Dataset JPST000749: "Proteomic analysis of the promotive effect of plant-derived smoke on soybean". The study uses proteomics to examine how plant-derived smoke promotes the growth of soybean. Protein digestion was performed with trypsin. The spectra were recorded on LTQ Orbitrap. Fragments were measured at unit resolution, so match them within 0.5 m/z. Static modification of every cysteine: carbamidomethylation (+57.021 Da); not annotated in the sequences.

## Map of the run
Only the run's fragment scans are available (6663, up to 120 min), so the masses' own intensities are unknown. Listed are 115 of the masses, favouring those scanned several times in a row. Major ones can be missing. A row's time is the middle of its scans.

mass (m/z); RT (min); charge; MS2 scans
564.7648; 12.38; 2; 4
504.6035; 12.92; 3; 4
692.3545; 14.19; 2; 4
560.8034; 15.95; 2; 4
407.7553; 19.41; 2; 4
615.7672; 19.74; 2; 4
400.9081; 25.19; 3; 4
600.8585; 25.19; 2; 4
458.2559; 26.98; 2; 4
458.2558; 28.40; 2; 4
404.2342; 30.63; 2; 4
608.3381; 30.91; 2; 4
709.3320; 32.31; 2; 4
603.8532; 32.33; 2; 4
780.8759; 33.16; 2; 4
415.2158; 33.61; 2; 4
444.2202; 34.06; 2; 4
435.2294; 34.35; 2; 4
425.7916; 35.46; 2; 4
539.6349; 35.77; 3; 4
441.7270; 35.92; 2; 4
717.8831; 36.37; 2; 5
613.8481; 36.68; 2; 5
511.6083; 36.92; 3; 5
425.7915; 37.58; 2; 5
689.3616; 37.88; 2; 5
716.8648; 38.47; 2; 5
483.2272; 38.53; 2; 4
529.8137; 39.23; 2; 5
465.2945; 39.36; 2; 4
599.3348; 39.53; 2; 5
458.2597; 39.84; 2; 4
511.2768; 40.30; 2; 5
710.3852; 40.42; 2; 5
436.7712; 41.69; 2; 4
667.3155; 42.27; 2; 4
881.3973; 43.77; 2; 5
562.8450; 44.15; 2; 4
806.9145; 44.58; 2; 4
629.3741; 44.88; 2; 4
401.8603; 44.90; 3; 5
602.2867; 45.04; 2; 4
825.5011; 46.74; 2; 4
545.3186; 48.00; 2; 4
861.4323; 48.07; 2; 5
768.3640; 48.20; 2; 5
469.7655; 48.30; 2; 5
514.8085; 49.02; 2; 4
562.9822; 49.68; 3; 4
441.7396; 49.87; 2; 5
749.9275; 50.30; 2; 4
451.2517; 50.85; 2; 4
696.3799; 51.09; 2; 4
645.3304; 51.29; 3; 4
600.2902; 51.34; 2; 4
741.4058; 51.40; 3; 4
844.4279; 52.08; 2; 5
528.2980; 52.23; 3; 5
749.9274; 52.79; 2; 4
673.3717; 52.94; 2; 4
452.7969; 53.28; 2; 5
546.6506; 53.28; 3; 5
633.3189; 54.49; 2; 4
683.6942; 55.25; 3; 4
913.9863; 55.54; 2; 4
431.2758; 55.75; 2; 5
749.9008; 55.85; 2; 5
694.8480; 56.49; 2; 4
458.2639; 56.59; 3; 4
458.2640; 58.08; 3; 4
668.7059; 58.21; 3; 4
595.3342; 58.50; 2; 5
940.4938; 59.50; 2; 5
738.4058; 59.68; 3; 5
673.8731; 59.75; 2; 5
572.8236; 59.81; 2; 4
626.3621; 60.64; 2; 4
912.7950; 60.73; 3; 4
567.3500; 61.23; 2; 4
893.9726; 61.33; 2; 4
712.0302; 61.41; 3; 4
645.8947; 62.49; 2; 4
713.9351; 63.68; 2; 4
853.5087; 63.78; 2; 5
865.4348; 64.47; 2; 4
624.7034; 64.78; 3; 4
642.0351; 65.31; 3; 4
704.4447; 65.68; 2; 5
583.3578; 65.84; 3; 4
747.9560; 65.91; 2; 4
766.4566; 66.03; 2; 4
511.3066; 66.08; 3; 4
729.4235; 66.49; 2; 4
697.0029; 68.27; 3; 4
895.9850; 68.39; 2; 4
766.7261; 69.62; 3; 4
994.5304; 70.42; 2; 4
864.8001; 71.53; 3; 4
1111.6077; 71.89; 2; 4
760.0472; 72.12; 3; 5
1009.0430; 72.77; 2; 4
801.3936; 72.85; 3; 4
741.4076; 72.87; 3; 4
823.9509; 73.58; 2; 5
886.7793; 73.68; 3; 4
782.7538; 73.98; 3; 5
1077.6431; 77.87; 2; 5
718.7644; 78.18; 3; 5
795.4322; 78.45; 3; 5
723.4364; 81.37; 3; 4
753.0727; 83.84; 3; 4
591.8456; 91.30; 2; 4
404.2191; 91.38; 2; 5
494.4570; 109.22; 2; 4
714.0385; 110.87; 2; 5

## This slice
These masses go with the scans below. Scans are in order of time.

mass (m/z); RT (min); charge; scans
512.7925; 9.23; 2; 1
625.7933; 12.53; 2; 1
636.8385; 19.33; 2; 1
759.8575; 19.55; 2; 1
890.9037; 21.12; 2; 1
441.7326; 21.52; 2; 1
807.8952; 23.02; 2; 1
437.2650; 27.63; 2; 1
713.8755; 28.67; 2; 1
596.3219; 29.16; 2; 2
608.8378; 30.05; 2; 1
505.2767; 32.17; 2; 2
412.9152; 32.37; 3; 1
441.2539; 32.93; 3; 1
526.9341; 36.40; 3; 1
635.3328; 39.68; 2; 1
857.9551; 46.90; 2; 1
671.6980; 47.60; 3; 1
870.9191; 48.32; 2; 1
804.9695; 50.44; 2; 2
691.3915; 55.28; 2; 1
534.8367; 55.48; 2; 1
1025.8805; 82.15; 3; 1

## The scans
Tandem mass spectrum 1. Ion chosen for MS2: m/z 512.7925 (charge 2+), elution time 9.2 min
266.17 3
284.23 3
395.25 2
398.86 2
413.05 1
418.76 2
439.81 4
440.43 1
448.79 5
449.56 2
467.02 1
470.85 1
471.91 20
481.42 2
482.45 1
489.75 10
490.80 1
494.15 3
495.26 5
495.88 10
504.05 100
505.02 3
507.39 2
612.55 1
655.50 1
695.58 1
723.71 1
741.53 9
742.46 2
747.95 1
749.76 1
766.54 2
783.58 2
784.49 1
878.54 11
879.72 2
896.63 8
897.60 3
Candidate: KLQEIEHK
Conf.: very strong
Labelled peaks: y2-H2O at 266.17, y2 at 284.23, y7 2+ at 448.79, b4-H2O at 481.42, prec-H2O 2+ at 504.05, b6 at 741.53, b6 isotope at 742.46, y6-NH3 at 766.54, y6 at 783.58, y6 isotope at 784.49, b7 at 878.54, b7 isotope at 879.72, y7 at 896.63, y7 isotope at 897.60

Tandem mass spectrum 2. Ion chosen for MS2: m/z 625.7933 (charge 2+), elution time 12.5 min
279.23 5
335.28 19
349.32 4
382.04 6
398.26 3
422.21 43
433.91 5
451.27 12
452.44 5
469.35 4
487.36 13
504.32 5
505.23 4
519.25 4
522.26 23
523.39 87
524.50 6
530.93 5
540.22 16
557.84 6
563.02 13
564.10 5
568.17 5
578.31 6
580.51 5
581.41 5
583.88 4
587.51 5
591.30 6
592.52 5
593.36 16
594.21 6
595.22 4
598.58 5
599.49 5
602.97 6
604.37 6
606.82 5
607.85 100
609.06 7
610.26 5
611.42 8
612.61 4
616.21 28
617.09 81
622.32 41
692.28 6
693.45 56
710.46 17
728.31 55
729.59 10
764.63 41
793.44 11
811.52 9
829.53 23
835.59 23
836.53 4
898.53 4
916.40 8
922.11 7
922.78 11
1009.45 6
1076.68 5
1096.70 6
Candidate: GPSSSAAAVTSCR
Conf.: very strong
Labelled peaks: y2 at 335.28, b5-H2O at 398.26, y3 at 422.21, b6-H2O at 469.35, b6 at 487.36, y4 at 523.39, y4 isotope at 524.50, b7-H2O or y11-H2O 2+ at 540.22, y5-H2O at 604.37, b8-H2O at 611.42, b8-H2O isotope at 612.61, prec-H2O 2+ at 617.09, y5 at 622.32, y6 at 693.45, b9-H2O at 710.46, b9 at 728.31, y7 at 764.63, b10-H2O at 811.52, b10 at 829.53, y8 at 835.59, y8 isotope at 836.53, b11-H2O at 898.53, y9 at 922.78, y10 at 1009.45, b12 at 1076.68, y11 at 1096.70

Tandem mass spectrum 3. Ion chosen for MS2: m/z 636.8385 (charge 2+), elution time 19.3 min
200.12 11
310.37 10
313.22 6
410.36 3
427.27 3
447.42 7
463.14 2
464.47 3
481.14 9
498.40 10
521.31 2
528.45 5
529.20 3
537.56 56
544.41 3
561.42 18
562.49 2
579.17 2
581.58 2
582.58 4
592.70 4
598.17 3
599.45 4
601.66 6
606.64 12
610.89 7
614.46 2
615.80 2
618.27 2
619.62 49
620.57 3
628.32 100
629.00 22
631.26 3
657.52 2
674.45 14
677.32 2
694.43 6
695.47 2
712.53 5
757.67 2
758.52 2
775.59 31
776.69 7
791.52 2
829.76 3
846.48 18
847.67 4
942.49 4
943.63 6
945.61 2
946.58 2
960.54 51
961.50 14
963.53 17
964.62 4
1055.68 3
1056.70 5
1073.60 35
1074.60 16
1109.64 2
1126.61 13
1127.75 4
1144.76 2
Candidate: AQINATLNHYK
Conf.: very strong
Labelled peaks: b2 at 200.12, y2 at 310.37, b3 at 313.22, b4-NH3 at 410.36, b4 at 427.27, y3 at 447.42, y8 2+ or b5-NH3 at 481.14, b5 at 498.40, y9 2+ at 537.56, y4 at 561.42, y4 isotope at 562.49, b6 at 599.45, prec-H2O 2+ at 628.32, y5 at 674.45, b7-H2O at 694.43, b7 at 712.53, y6-NH3 at 758.52, y6 at 775.59, y6 isotope at 776.69, y7 at 846.48, y7 isotope at 847.67, y8-H2O at 942.49, b9-H2O at 945.61, y8 at 960.54, y8 isotope at 961.50, b9 at 963.53, b9 isotope at 964.62, y9-H2O at 1055.68, y9 at 1073.60, y9 isotope at 1074.60, b10-NH3 at 1109.64, b10 at 1126.61, b10 isotope at 1127.75

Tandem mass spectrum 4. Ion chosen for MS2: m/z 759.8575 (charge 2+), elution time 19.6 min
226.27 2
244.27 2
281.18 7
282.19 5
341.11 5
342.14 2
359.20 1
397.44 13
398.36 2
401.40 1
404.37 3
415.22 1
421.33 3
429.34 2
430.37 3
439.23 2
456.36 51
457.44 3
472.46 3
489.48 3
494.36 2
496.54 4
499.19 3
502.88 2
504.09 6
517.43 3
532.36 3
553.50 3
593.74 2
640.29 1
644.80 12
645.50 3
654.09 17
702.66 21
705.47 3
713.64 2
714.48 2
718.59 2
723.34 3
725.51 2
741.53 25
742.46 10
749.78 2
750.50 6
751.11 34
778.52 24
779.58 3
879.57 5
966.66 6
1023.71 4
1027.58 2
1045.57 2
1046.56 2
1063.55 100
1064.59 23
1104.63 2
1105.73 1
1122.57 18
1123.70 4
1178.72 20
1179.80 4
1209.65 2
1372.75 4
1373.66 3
Candidate: DPQDPSTPNAVSYK
Conf.: very strong
Labelled peaks: b3 at 341.11, y3 at 397.44, y3 isotope at 398.36, b4-NH3 at 439.23, b4 at 456.36, b4 isotope at 457.44, y4 at 496.54, y10 2+ at 532.36, b5 at 553.50, y12 2+ at 654.09, y13 2+ at 702.66, b7-H2O at 723.34, b7 at 741.53, b7 isotope at 742.46, prec-H2O 2+ at 751.11, y7 at 778.52, y7 isotope at 779.58, y8 at 879.57, y9 at 966.66, b10 at 1023.71, y10-H2O at 1045.57, y10 at 1063.55, y10 isotope at 1064.59, b11-H2O at 1104.63, b11 at 1122.57, b11 isotope at 1123.70, y11 at 1178.72, y11 isotope at 1179.80, b12 at 1209.65, b13 at 1372.75, b13 isotope at 1373.66

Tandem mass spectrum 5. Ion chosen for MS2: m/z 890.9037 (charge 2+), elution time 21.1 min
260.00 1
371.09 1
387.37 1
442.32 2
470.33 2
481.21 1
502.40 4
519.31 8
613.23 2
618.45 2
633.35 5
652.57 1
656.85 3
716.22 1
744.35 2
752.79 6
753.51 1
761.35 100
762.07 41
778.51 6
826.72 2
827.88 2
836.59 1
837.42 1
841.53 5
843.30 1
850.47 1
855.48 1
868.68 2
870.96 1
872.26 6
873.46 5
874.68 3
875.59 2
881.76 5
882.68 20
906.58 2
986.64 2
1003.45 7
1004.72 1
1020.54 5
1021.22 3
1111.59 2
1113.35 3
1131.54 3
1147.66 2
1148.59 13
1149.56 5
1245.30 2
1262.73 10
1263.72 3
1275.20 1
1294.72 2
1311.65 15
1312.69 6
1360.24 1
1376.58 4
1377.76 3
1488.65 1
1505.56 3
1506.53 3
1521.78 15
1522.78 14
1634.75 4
Candidate: VCPIYQNQCVNEEK
Conf.: very strong
Labelled peaks: b4 at 470.33, y4 at 519.31, b5 at 633.35, y6 at 778.51, y13 2+ at 841.53, prec-NH3 2+ at 882.68, b8-NH3 at 986.64, y8 at 1020.54, y9-NH3 at 1131.54, y9 at 1148.59, y9 isotope at 1149.56, b10 at 1262.73, b10 isotope at 1263.72, y10 at 1311.65, y10 isotope at 1312.69, b11 at 1376.58, b11 isotope at 1377.76, y12 at 1521.78, y12 isotope at 1522.78, b13 at 1634.75

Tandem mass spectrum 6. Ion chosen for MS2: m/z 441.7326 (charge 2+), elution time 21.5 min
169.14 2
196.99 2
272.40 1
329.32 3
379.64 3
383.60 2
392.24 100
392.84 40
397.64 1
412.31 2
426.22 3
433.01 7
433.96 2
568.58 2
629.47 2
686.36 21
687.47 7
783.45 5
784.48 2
Candidate: VPGWNGPR
Conf.: very strong
Labelled peaks: a2 at 169.14, b2 at 196.99, y2 at 272.40, y3 at 329.32, y7 2+ at 392.24, a4 at 412.31, y4-NH3 at 426.22, prec-H2O 2+ at 433.01, y5 at 629.47, y6 at 686.36, y6 isotope at 687.47, y7 at 783.45, y7 isotope at 784.48

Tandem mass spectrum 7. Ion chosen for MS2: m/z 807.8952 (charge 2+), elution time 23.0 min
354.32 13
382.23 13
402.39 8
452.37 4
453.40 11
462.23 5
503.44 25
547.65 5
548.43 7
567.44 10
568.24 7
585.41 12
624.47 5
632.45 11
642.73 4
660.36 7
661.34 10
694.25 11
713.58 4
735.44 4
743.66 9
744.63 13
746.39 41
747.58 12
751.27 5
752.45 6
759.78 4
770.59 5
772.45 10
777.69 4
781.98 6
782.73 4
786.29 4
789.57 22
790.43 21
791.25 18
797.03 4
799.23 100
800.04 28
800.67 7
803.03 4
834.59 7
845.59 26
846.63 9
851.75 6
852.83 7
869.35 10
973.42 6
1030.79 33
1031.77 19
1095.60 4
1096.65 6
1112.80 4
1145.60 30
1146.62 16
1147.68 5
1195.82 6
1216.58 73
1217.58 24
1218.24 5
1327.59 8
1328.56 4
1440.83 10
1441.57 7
Candidate: GGNGIADGQVNETNLR
Conf.: very strong
Labelled peaks: b5-NH3 at 382.23, y3 at 402.39, b6-H2O at 452.37, b6-NH3 at 453.40, y4 at 503.44, b7-H2O at 567.44, b7 at 585.41, b8-H2O at 624.47, y5 at 632.45, y13 2+ at 694.25, y6 at 746.39, y6 isotope at 747.58, y14 2+ at 751.27, b9-H2O at 752.45, prec-H2O 2+ at 799.23, y7 at 845.59, y7 isotope at 846.63, b10 at 869.35, y9 at 1030.79, y9 isotope at 1031.77, b12-NH3 at 1095.60, y10 at 1145.60, y10 isotope at 1146.62, b13-H2O at 1195.82, y11 at 1216.58, y11 isotope at 1217.58, b14 at 1327.59, b14 isotope at 1328.56, b15 at 1440.83

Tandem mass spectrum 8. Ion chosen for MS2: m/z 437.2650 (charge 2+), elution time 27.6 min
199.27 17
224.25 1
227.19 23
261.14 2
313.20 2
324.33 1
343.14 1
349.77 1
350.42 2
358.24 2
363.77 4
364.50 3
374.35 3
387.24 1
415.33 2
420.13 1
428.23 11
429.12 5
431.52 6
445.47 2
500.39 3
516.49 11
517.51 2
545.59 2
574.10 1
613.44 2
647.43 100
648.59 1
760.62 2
Candidate: LIMAAINK
Conf.: very strong
Labelled peaks: a2 at 199.27, b2 at 227.19, y3 at 374.35, y4 at 445.47, b5 at 500.39, y5 at 516.49, y5 isotope at 517.51, b6 at 613.44, y6 at 647.43, y6 isotope at 648.59

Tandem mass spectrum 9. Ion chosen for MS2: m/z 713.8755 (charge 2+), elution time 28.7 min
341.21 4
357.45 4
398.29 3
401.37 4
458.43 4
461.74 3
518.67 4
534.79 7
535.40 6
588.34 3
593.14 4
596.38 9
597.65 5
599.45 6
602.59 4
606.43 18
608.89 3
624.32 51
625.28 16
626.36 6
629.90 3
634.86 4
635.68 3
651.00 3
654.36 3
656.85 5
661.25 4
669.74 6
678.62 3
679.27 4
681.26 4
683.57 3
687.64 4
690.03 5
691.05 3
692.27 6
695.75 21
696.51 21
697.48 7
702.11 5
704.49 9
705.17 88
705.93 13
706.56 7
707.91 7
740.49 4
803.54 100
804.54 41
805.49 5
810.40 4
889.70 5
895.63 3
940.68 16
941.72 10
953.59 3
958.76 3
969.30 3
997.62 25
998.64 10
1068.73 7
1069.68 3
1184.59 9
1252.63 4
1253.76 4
Candidate: ASAEAGHPTFALVR
Conf.: very strong
Labelled peaks: b4-H2O at 341.21, y4 at 458.43, y5-NH3 at 588.34, a7 at 596.38, b7-H2O at 606.43, b7 at 624.32, b7 isotope at 625.28, prec-H2O 2+ at 705.17, y6 at 706.56, y7 at 803.54, y7 isotope at 804.54, y8 at 940.68, y8 isotope at 941.72, y9 at 997.62, y9 isotope at 998.64, y10 at 1068.73, y10 isotope at 1069.68, b13 at 1252.63

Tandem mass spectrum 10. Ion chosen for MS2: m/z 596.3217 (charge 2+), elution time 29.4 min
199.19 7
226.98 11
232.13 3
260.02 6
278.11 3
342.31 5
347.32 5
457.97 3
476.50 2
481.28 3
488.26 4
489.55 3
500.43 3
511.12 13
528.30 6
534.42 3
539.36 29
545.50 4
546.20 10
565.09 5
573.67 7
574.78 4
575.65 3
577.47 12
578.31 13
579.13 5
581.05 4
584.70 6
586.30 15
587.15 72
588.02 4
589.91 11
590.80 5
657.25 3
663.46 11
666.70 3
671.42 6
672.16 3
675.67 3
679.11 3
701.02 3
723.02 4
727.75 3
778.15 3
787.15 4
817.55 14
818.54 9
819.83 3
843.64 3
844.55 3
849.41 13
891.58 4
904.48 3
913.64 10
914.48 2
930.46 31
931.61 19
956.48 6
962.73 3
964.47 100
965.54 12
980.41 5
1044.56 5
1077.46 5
Candidate: VCIDNQILSK as its M+2 isotope
Conf.: very strong
Labelled peaks: a2 at 232.13, b2 at 260.02, y3 at 347.32, b4 at 488.26, y9 2+ at 546.20, prec-H2O 2+ at 586.30, prec-NH3 2+ at 587.15, y7 at 817.55, y7 isotope at 818.54, y8 at 930.46, y8 isotope at 931.61, b8 at 956.48

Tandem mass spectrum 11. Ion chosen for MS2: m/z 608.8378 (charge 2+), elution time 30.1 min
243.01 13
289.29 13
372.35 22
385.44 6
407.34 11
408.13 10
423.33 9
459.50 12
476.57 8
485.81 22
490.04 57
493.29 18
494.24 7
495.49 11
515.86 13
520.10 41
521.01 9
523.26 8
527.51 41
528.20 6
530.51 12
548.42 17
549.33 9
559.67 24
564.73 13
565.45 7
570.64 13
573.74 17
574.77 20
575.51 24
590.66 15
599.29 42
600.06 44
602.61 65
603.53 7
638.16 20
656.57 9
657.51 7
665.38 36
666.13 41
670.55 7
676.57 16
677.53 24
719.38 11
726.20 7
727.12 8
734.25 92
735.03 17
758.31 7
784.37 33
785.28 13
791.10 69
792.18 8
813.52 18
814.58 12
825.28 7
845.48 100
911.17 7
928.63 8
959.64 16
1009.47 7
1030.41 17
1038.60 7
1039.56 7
Candidate: VSANPAFAGIAAK
Conf.: very strong
Labelled peaks: y3 at 289.29, b4 at 372.35, y4-NH3 at 385.44, y9 2+ at 423.33, y5 at 459.50, y11 2+ at 515.86, b6-NH3 at 523.26, y6 at 530.51, y12 2+ at 559.67, prec-H2O 2+ at 600.06, b7-NH3 at 670.55, y7 at 677.53, b8 at 758.31, y9 at 845.48, b10 at 928.63, y10 at 959.64, y11 at 1030.41

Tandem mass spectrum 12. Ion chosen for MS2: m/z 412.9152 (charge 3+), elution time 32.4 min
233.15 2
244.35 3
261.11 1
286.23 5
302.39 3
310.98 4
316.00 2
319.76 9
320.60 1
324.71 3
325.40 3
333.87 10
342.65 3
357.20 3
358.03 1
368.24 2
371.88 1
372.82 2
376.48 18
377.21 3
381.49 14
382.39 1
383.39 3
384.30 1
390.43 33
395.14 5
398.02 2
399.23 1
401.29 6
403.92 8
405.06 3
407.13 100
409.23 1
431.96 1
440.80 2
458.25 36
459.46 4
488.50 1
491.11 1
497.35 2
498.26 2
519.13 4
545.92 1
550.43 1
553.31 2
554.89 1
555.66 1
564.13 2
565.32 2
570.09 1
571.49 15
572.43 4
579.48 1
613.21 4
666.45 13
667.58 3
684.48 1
Candidate: SIHSQILTLPK
Conf.: very strong
Labelled peaks: y2 at 244.35, y5 2+ at 286.23, b6 2+ or y6-H2O 2+ at 333.87, y3 at 357.20, b7-H2O 2+ at 381.49, b7 2+ at 390.43, b8 2+ at 440.80, y4 at 458.25, y9 2+ at 519.13, y5 at 571.49, y5 isotope at 572.43, b6 at 666.45, b6 isotope at 667.58

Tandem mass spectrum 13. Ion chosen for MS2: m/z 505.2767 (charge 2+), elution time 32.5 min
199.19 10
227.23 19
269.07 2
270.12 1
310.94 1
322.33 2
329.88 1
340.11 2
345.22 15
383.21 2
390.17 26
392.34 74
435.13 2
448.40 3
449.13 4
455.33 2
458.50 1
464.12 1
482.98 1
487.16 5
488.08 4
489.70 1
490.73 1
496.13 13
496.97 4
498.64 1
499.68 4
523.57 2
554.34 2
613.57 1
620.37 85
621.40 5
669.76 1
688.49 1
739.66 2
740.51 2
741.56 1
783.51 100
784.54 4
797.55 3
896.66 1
Candidate: LLYPSNFR
Conf.: very strong
Labelled peaks: a2 at 199.19, b2 at 227.23, y6-H2O 2+ at 383.21, b3 at 390.17, y6 2+ at 392.34, y7 2+ at 449.13, b4 at 487.16, prec-H2O 2+ at 496.13, y5 at 620.37, y5 isotope at 621.40, y6 at 783.51, y6 isotope at 784.54

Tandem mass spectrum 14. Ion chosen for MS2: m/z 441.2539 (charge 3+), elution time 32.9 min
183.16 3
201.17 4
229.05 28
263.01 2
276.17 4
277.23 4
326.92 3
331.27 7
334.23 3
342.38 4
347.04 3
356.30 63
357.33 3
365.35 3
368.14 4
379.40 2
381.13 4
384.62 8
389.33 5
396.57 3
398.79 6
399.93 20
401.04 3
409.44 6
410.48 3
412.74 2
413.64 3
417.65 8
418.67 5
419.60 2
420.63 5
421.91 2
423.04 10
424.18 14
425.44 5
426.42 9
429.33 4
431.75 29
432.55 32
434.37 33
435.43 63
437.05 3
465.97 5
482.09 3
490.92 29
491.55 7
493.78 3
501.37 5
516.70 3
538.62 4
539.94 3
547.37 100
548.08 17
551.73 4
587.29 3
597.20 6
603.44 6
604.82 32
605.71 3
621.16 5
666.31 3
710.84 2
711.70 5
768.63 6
Candidate: LDILATSHPNLK
Conf.: very strong
Labelled peaks: a2 at 201.17, b2 at 229.05, y3-H2O at 356.30, y3-H2O isotope at 357.33, b8 2+ at 426.42, y8 2+ at 434.37, prec-H2O 3+ at 435.43, y9 2+ at 490.92, y10 2+ at 547.37, y11 2+ at 604.82

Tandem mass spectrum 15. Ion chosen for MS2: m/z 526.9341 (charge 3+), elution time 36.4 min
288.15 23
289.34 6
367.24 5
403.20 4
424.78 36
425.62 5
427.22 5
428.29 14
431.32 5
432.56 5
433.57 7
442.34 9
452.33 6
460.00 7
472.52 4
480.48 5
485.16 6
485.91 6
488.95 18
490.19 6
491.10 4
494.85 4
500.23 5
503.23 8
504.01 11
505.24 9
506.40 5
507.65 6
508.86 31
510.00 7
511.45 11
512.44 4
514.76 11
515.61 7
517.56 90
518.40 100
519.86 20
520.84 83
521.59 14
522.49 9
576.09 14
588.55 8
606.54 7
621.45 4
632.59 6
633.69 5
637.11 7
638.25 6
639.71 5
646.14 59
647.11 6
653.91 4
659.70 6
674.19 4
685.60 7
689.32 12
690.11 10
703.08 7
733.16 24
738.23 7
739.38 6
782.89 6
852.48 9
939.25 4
Candidate: LSNLHFYYHDIR as its M+1 isotope
Conf.: very strong
Labelled peaks: y2 at 288.15, y3 at 403.20, b4 at 428.29, y11 3+ at 488.95, b8 2+ at 519.86, prec-H2O 3+ at 520.84, y8 2+ at 576.09, b10 2+ at 646.14, y10 2+ at 689.32, y11 2+ at 733.16

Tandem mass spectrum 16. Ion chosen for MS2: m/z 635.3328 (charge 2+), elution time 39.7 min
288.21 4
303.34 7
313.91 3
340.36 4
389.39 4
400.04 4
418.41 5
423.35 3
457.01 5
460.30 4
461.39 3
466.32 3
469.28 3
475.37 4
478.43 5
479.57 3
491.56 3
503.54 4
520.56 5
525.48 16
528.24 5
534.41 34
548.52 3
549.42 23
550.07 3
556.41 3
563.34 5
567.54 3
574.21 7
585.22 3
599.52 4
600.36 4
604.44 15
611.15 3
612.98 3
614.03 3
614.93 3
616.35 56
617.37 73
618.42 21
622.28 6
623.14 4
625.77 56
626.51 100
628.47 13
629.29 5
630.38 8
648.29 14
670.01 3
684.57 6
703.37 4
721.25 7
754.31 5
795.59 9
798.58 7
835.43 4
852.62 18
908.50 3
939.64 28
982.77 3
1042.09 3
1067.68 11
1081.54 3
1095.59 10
Candidate: TTQSGFVNFIR
Conf.: very strong
Labelled peaks: y2 at 288.21, a3 at 303.34, b5 at 475.37, y9-H2O 2+ at 525.48, y9 2+ at 534.41, y4 at 549.42, b6-H2O at 604.44, b6 at 622.28, prec-H2O 2+ at 626.51, y5 at 648.29, b7-H2O at 703.37, y6 at 795.59, y7 at 852.62, y8 at 939.64, y9 at 1067.68, b10 at 1095.59

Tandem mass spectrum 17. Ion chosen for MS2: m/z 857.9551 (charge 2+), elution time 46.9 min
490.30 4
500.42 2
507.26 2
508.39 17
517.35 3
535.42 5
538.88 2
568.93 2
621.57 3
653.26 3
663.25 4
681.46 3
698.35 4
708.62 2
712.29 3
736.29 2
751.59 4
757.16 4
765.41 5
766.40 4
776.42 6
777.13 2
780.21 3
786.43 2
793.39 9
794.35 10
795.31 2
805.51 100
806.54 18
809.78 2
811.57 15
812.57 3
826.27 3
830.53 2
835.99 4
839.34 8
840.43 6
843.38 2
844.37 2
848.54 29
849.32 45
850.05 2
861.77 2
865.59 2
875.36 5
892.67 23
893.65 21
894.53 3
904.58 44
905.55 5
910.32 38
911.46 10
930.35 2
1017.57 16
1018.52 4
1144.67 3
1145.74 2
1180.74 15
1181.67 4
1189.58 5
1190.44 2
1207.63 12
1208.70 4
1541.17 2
Candidate: VGTNYYIVPSLPYTK
Conf.: very strong
Labelled peaks: y4-H2O at 490.30, a5 at 507.26, y4 at 508.39, b5-H2O at 517.35, b5 at 535.42, y5 at 621.57, b6-NH3 at 681.46, b6 at 698.35, y6 at 708.62, y13 2+ at 780.21, b7-H2O at 793.39, b7-NH3 at 794.35, b7-NH3 isotope at 795.31, y7 at 805.51, y7 isotope at 806.54, b7 at 811.57, b7 isotope at 812.57, prec-H2O 2+ at 849.32, b8-H2O at 892.67, y8 at 904.58, y8 isotope at 905.55, b8 at 910.32, b8 isotope at 911.46, y9 at 1017.57, y9 isotope at 1018.52, y10 at 1180.74, y10 isotope at 1181.67, b11-H2O at 1189.58, b11-H2O isotope at 1190.44, b11 at 1207.63, b11 isotope at 1208.70

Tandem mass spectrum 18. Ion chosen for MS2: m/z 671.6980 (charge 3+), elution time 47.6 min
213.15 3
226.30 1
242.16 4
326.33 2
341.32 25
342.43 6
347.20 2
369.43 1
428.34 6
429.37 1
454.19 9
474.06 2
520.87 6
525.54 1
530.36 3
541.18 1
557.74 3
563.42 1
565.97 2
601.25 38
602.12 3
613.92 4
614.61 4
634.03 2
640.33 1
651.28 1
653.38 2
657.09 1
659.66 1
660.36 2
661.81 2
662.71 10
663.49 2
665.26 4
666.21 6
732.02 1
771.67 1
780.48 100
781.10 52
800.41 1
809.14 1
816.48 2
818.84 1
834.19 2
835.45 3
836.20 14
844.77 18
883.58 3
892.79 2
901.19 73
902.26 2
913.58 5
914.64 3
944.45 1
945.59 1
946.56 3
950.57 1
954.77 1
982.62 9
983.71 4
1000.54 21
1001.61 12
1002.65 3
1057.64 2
Candidate: LVLQPQGFAIPHYSDISK
Conf.: very strong
Labelled peaks: b2 at 213.15, b3 at 326.33, b4 at 454.19, y9 2+ at 530.36, y16 3+ at 601.25, y14 2+ at 780.48, b15 2+ at 834.19, y15-H2O 2+ at 835.45, y15 2+ at 844.77, b8 at 883.58, y16 2+ at 901.19, y8 at 946.56

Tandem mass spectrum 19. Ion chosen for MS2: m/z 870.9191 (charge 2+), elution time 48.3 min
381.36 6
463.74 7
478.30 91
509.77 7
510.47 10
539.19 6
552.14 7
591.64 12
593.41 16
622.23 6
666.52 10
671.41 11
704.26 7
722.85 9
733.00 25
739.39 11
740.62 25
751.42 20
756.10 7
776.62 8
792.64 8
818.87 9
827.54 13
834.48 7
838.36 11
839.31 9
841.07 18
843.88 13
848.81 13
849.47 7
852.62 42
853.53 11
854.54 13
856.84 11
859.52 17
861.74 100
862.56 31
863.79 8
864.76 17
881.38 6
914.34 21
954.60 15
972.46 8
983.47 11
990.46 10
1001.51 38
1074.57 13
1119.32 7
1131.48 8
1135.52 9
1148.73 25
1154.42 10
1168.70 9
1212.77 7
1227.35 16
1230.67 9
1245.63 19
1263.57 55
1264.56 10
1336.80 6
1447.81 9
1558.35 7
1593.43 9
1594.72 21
Candidate: LYQSTFSYCLPSFK
Conf.: very strong
Labelled peaks: y3 at 381.36, y4 at 478.30, b5 at 593.41, y12 2+ at 733.00, b6 at 740.62, y6 at 751.42, b7 at 827.54, prec-H2O 2+ at 861.74, y7 at 914.34, b8-H2O at 972.46, y8-H2O at 983.47, b8 at 990.46, y8 at 1001.51, y9-NH3 at 1131.48, y9 at 1148.73, b10-H2O at 1245.63, b10 at 1263.57, b10 isotope at 1264.56, y11 at 1336.80, b12 at 1447.81, b13 at 1594.72

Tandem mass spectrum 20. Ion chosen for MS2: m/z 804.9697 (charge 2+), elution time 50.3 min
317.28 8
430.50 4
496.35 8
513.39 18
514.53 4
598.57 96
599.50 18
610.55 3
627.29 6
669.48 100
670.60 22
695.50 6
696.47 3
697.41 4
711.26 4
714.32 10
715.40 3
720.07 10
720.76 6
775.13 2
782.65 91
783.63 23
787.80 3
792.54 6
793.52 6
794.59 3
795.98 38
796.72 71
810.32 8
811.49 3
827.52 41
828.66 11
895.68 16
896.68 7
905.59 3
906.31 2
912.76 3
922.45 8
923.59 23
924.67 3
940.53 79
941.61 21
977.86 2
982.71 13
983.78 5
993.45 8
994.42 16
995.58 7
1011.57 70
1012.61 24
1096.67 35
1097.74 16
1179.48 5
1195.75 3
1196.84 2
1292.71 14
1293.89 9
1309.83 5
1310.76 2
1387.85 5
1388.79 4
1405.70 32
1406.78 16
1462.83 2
Candidate: AVENVNSIIAPALLGK
Conf.: very strong
Labelled peaks: y3 at 317.28, b5-NH3 at 496.35, b5 at 513.39, b5 isotope at 514.53, y6 or y12 2+ at 598.57, b6 at 627.29, y7 at 669.48, y7 isotope at 670.60, b7-NH3 at 697.41, b7 at 714.32, b7 isotope at 715.40, y14 2+ at 720.07, y8 at 782.65, y8 isotope at 783.63, prec-H2O 2+ at 795.98, b8 at 827.52, b8 isotope at 828.66, y9 at 895.68, y9 isotope at 896.68, b9-H2O at 922.45, b9-NH3 at 923.59, b9-NH3 isotope at 924.67, b9 at 940.53, b9 isotope at 941.61, y10 at 982.71, y10 isotope at 983.78, b10 at 1011.57, b10 isotope at 1012.61, y11 at 1096.67, y11 isotope at 1097.74, y12 at 1195.75, y12 isotope at 1196.84, b13 at 1292.71, b13 isotope at 1293.89, y13 at 1309.83, y13 isotope at 1310.76, b14-H2O at 1387.85, b14 at 1405.70, b14 isotope at 1406.78, b15 at 1462.83

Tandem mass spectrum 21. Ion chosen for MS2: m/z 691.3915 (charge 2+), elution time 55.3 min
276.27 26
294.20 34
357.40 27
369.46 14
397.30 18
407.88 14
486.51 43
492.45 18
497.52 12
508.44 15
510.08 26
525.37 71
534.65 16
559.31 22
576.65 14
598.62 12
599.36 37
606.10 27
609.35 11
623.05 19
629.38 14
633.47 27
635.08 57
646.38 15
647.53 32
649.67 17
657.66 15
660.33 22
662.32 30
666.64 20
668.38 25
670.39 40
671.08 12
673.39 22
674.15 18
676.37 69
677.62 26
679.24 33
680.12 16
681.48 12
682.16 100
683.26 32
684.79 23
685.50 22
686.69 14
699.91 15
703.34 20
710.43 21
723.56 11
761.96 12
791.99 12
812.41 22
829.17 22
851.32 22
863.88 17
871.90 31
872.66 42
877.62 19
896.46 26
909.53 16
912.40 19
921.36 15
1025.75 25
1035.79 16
Candidate: IPADIMAALEPIK
Conf.: very strong
Labelled peaks: y3 at 357.40, b4 at 397.30, y4 at 486.51, b5-H2O at 492.45, y5 at 599.36, y12 2+ at 635.08, y6 at 670.39, prec-H2O 2+ at 682.16, y8 at 872.66, b9 at 896.46, b10 at 1025.75

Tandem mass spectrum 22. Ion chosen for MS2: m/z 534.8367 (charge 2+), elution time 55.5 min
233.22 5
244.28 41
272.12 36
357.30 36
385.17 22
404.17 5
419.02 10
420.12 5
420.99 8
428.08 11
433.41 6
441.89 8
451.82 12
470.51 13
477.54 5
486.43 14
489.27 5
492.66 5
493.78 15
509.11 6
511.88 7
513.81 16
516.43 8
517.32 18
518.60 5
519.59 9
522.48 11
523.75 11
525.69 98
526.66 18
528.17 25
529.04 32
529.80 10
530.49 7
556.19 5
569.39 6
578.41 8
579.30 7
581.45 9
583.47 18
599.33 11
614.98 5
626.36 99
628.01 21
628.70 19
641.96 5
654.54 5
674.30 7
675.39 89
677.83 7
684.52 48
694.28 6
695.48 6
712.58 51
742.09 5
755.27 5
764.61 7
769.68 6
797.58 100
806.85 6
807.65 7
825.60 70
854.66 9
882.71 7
Candidate: DGVLTLIIPK
Conf.: very strong
Labelled peaks: y2 or a3 at 244.28, b3 at 272.12, y3 at 357.30, b4 at 385.17, y4 at 470.51, y9 2+ at 477.54, b5 at 486.43, prec-H2O 2+ at 525.69, b6-H2O at 581.45, y5 at 583.47, b6 at 599.33, y6 at 684.52, b7 at 712.58, y7 at 797.58, b8-H2O at 807.65, b8 at 825.60

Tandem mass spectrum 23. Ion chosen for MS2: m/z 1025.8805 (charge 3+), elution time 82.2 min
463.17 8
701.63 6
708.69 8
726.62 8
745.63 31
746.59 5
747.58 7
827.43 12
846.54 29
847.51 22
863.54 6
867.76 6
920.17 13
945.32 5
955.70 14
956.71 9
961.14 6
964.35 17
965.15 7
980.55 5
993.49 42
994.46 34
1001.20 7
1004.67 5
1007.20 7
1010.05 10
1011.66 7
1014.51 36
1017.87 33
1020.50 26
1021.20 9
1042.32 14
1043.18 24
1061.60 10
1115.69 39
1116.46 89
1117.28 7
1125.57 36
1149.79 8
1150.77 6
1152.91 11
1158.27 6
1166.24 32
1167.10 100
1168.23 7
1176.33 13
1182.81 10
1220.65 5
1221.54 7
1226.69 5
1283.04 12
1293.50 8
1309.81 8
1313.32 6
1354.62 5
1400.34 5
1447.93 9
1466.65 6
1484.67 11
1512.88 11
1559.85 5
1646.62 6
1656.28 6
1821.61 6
Candidate: IVDLATLTGACIIGLGSSIAGVFTPSDDLAK
Conf.: strong
Labelled peaks: b7 at 726.62, y7 at 745.63, y7 isotope at 746.59, b15-H2O 2+ at 747.58, b8 at 827.43, y8 at 846.54, b10 at 955.70, b10 isotope at 956.71, b20 2+ at 964.35, y9 at 993.49, b22 2+ at 1042.32, b11 or b23 2+ at 1115.69, y23 2+ at 1125.57, y11 at 1149.79, y11 isotope at 1150.77, b24 2+ at 1166.24, y12 at 1220.65, y26 2+ at 1283.04

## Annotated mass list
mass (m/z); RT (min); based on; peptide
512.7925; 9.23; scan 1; KLQEIEHK
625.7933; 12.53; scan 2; GPSSSAAAVTSCR
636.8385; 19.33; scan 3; AQINATLNHYK
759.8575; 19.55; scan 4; DPQDPSTPNAVSYK
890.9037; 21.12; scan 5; VCPIYQNQCVNEEK
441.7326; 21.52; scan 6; VPGWNGPR
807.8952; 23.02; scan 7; GGNGIADGQVNETNLR
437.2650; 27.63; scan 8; LIMAAINK
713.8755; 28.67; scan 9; ASAEAGHPTFALVR
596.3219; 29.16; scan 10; VCIDNQILSK as its M+2 isotope
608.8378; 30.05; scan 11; VSANPAFAGIAAK
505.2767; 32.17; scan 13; LLYPSNFR
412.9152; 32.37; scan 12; SIHSQILTLPK
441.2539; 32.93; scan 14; LDILATSHPNLK
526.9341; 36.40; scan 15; LSNLHFYYHDIR as its M+1 isotope
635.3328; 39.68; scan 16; TTQSGFVNFIR
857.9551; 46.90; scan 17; VGTNYYIVPSLPYTK
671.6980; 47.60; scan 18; LVLQPQGFAIPHYSDISK
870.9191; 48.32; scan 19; LYQSTFSYCLPSFK
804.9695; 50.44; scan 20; AVENVNSIIAPALLGK
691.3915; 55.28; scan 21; IPADIMAALEPIK
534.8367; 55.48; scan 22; DGVLTLIIPK
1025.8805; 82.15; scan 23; IVDLATLTGACIIGLGSSIAGVFTPSDDLAK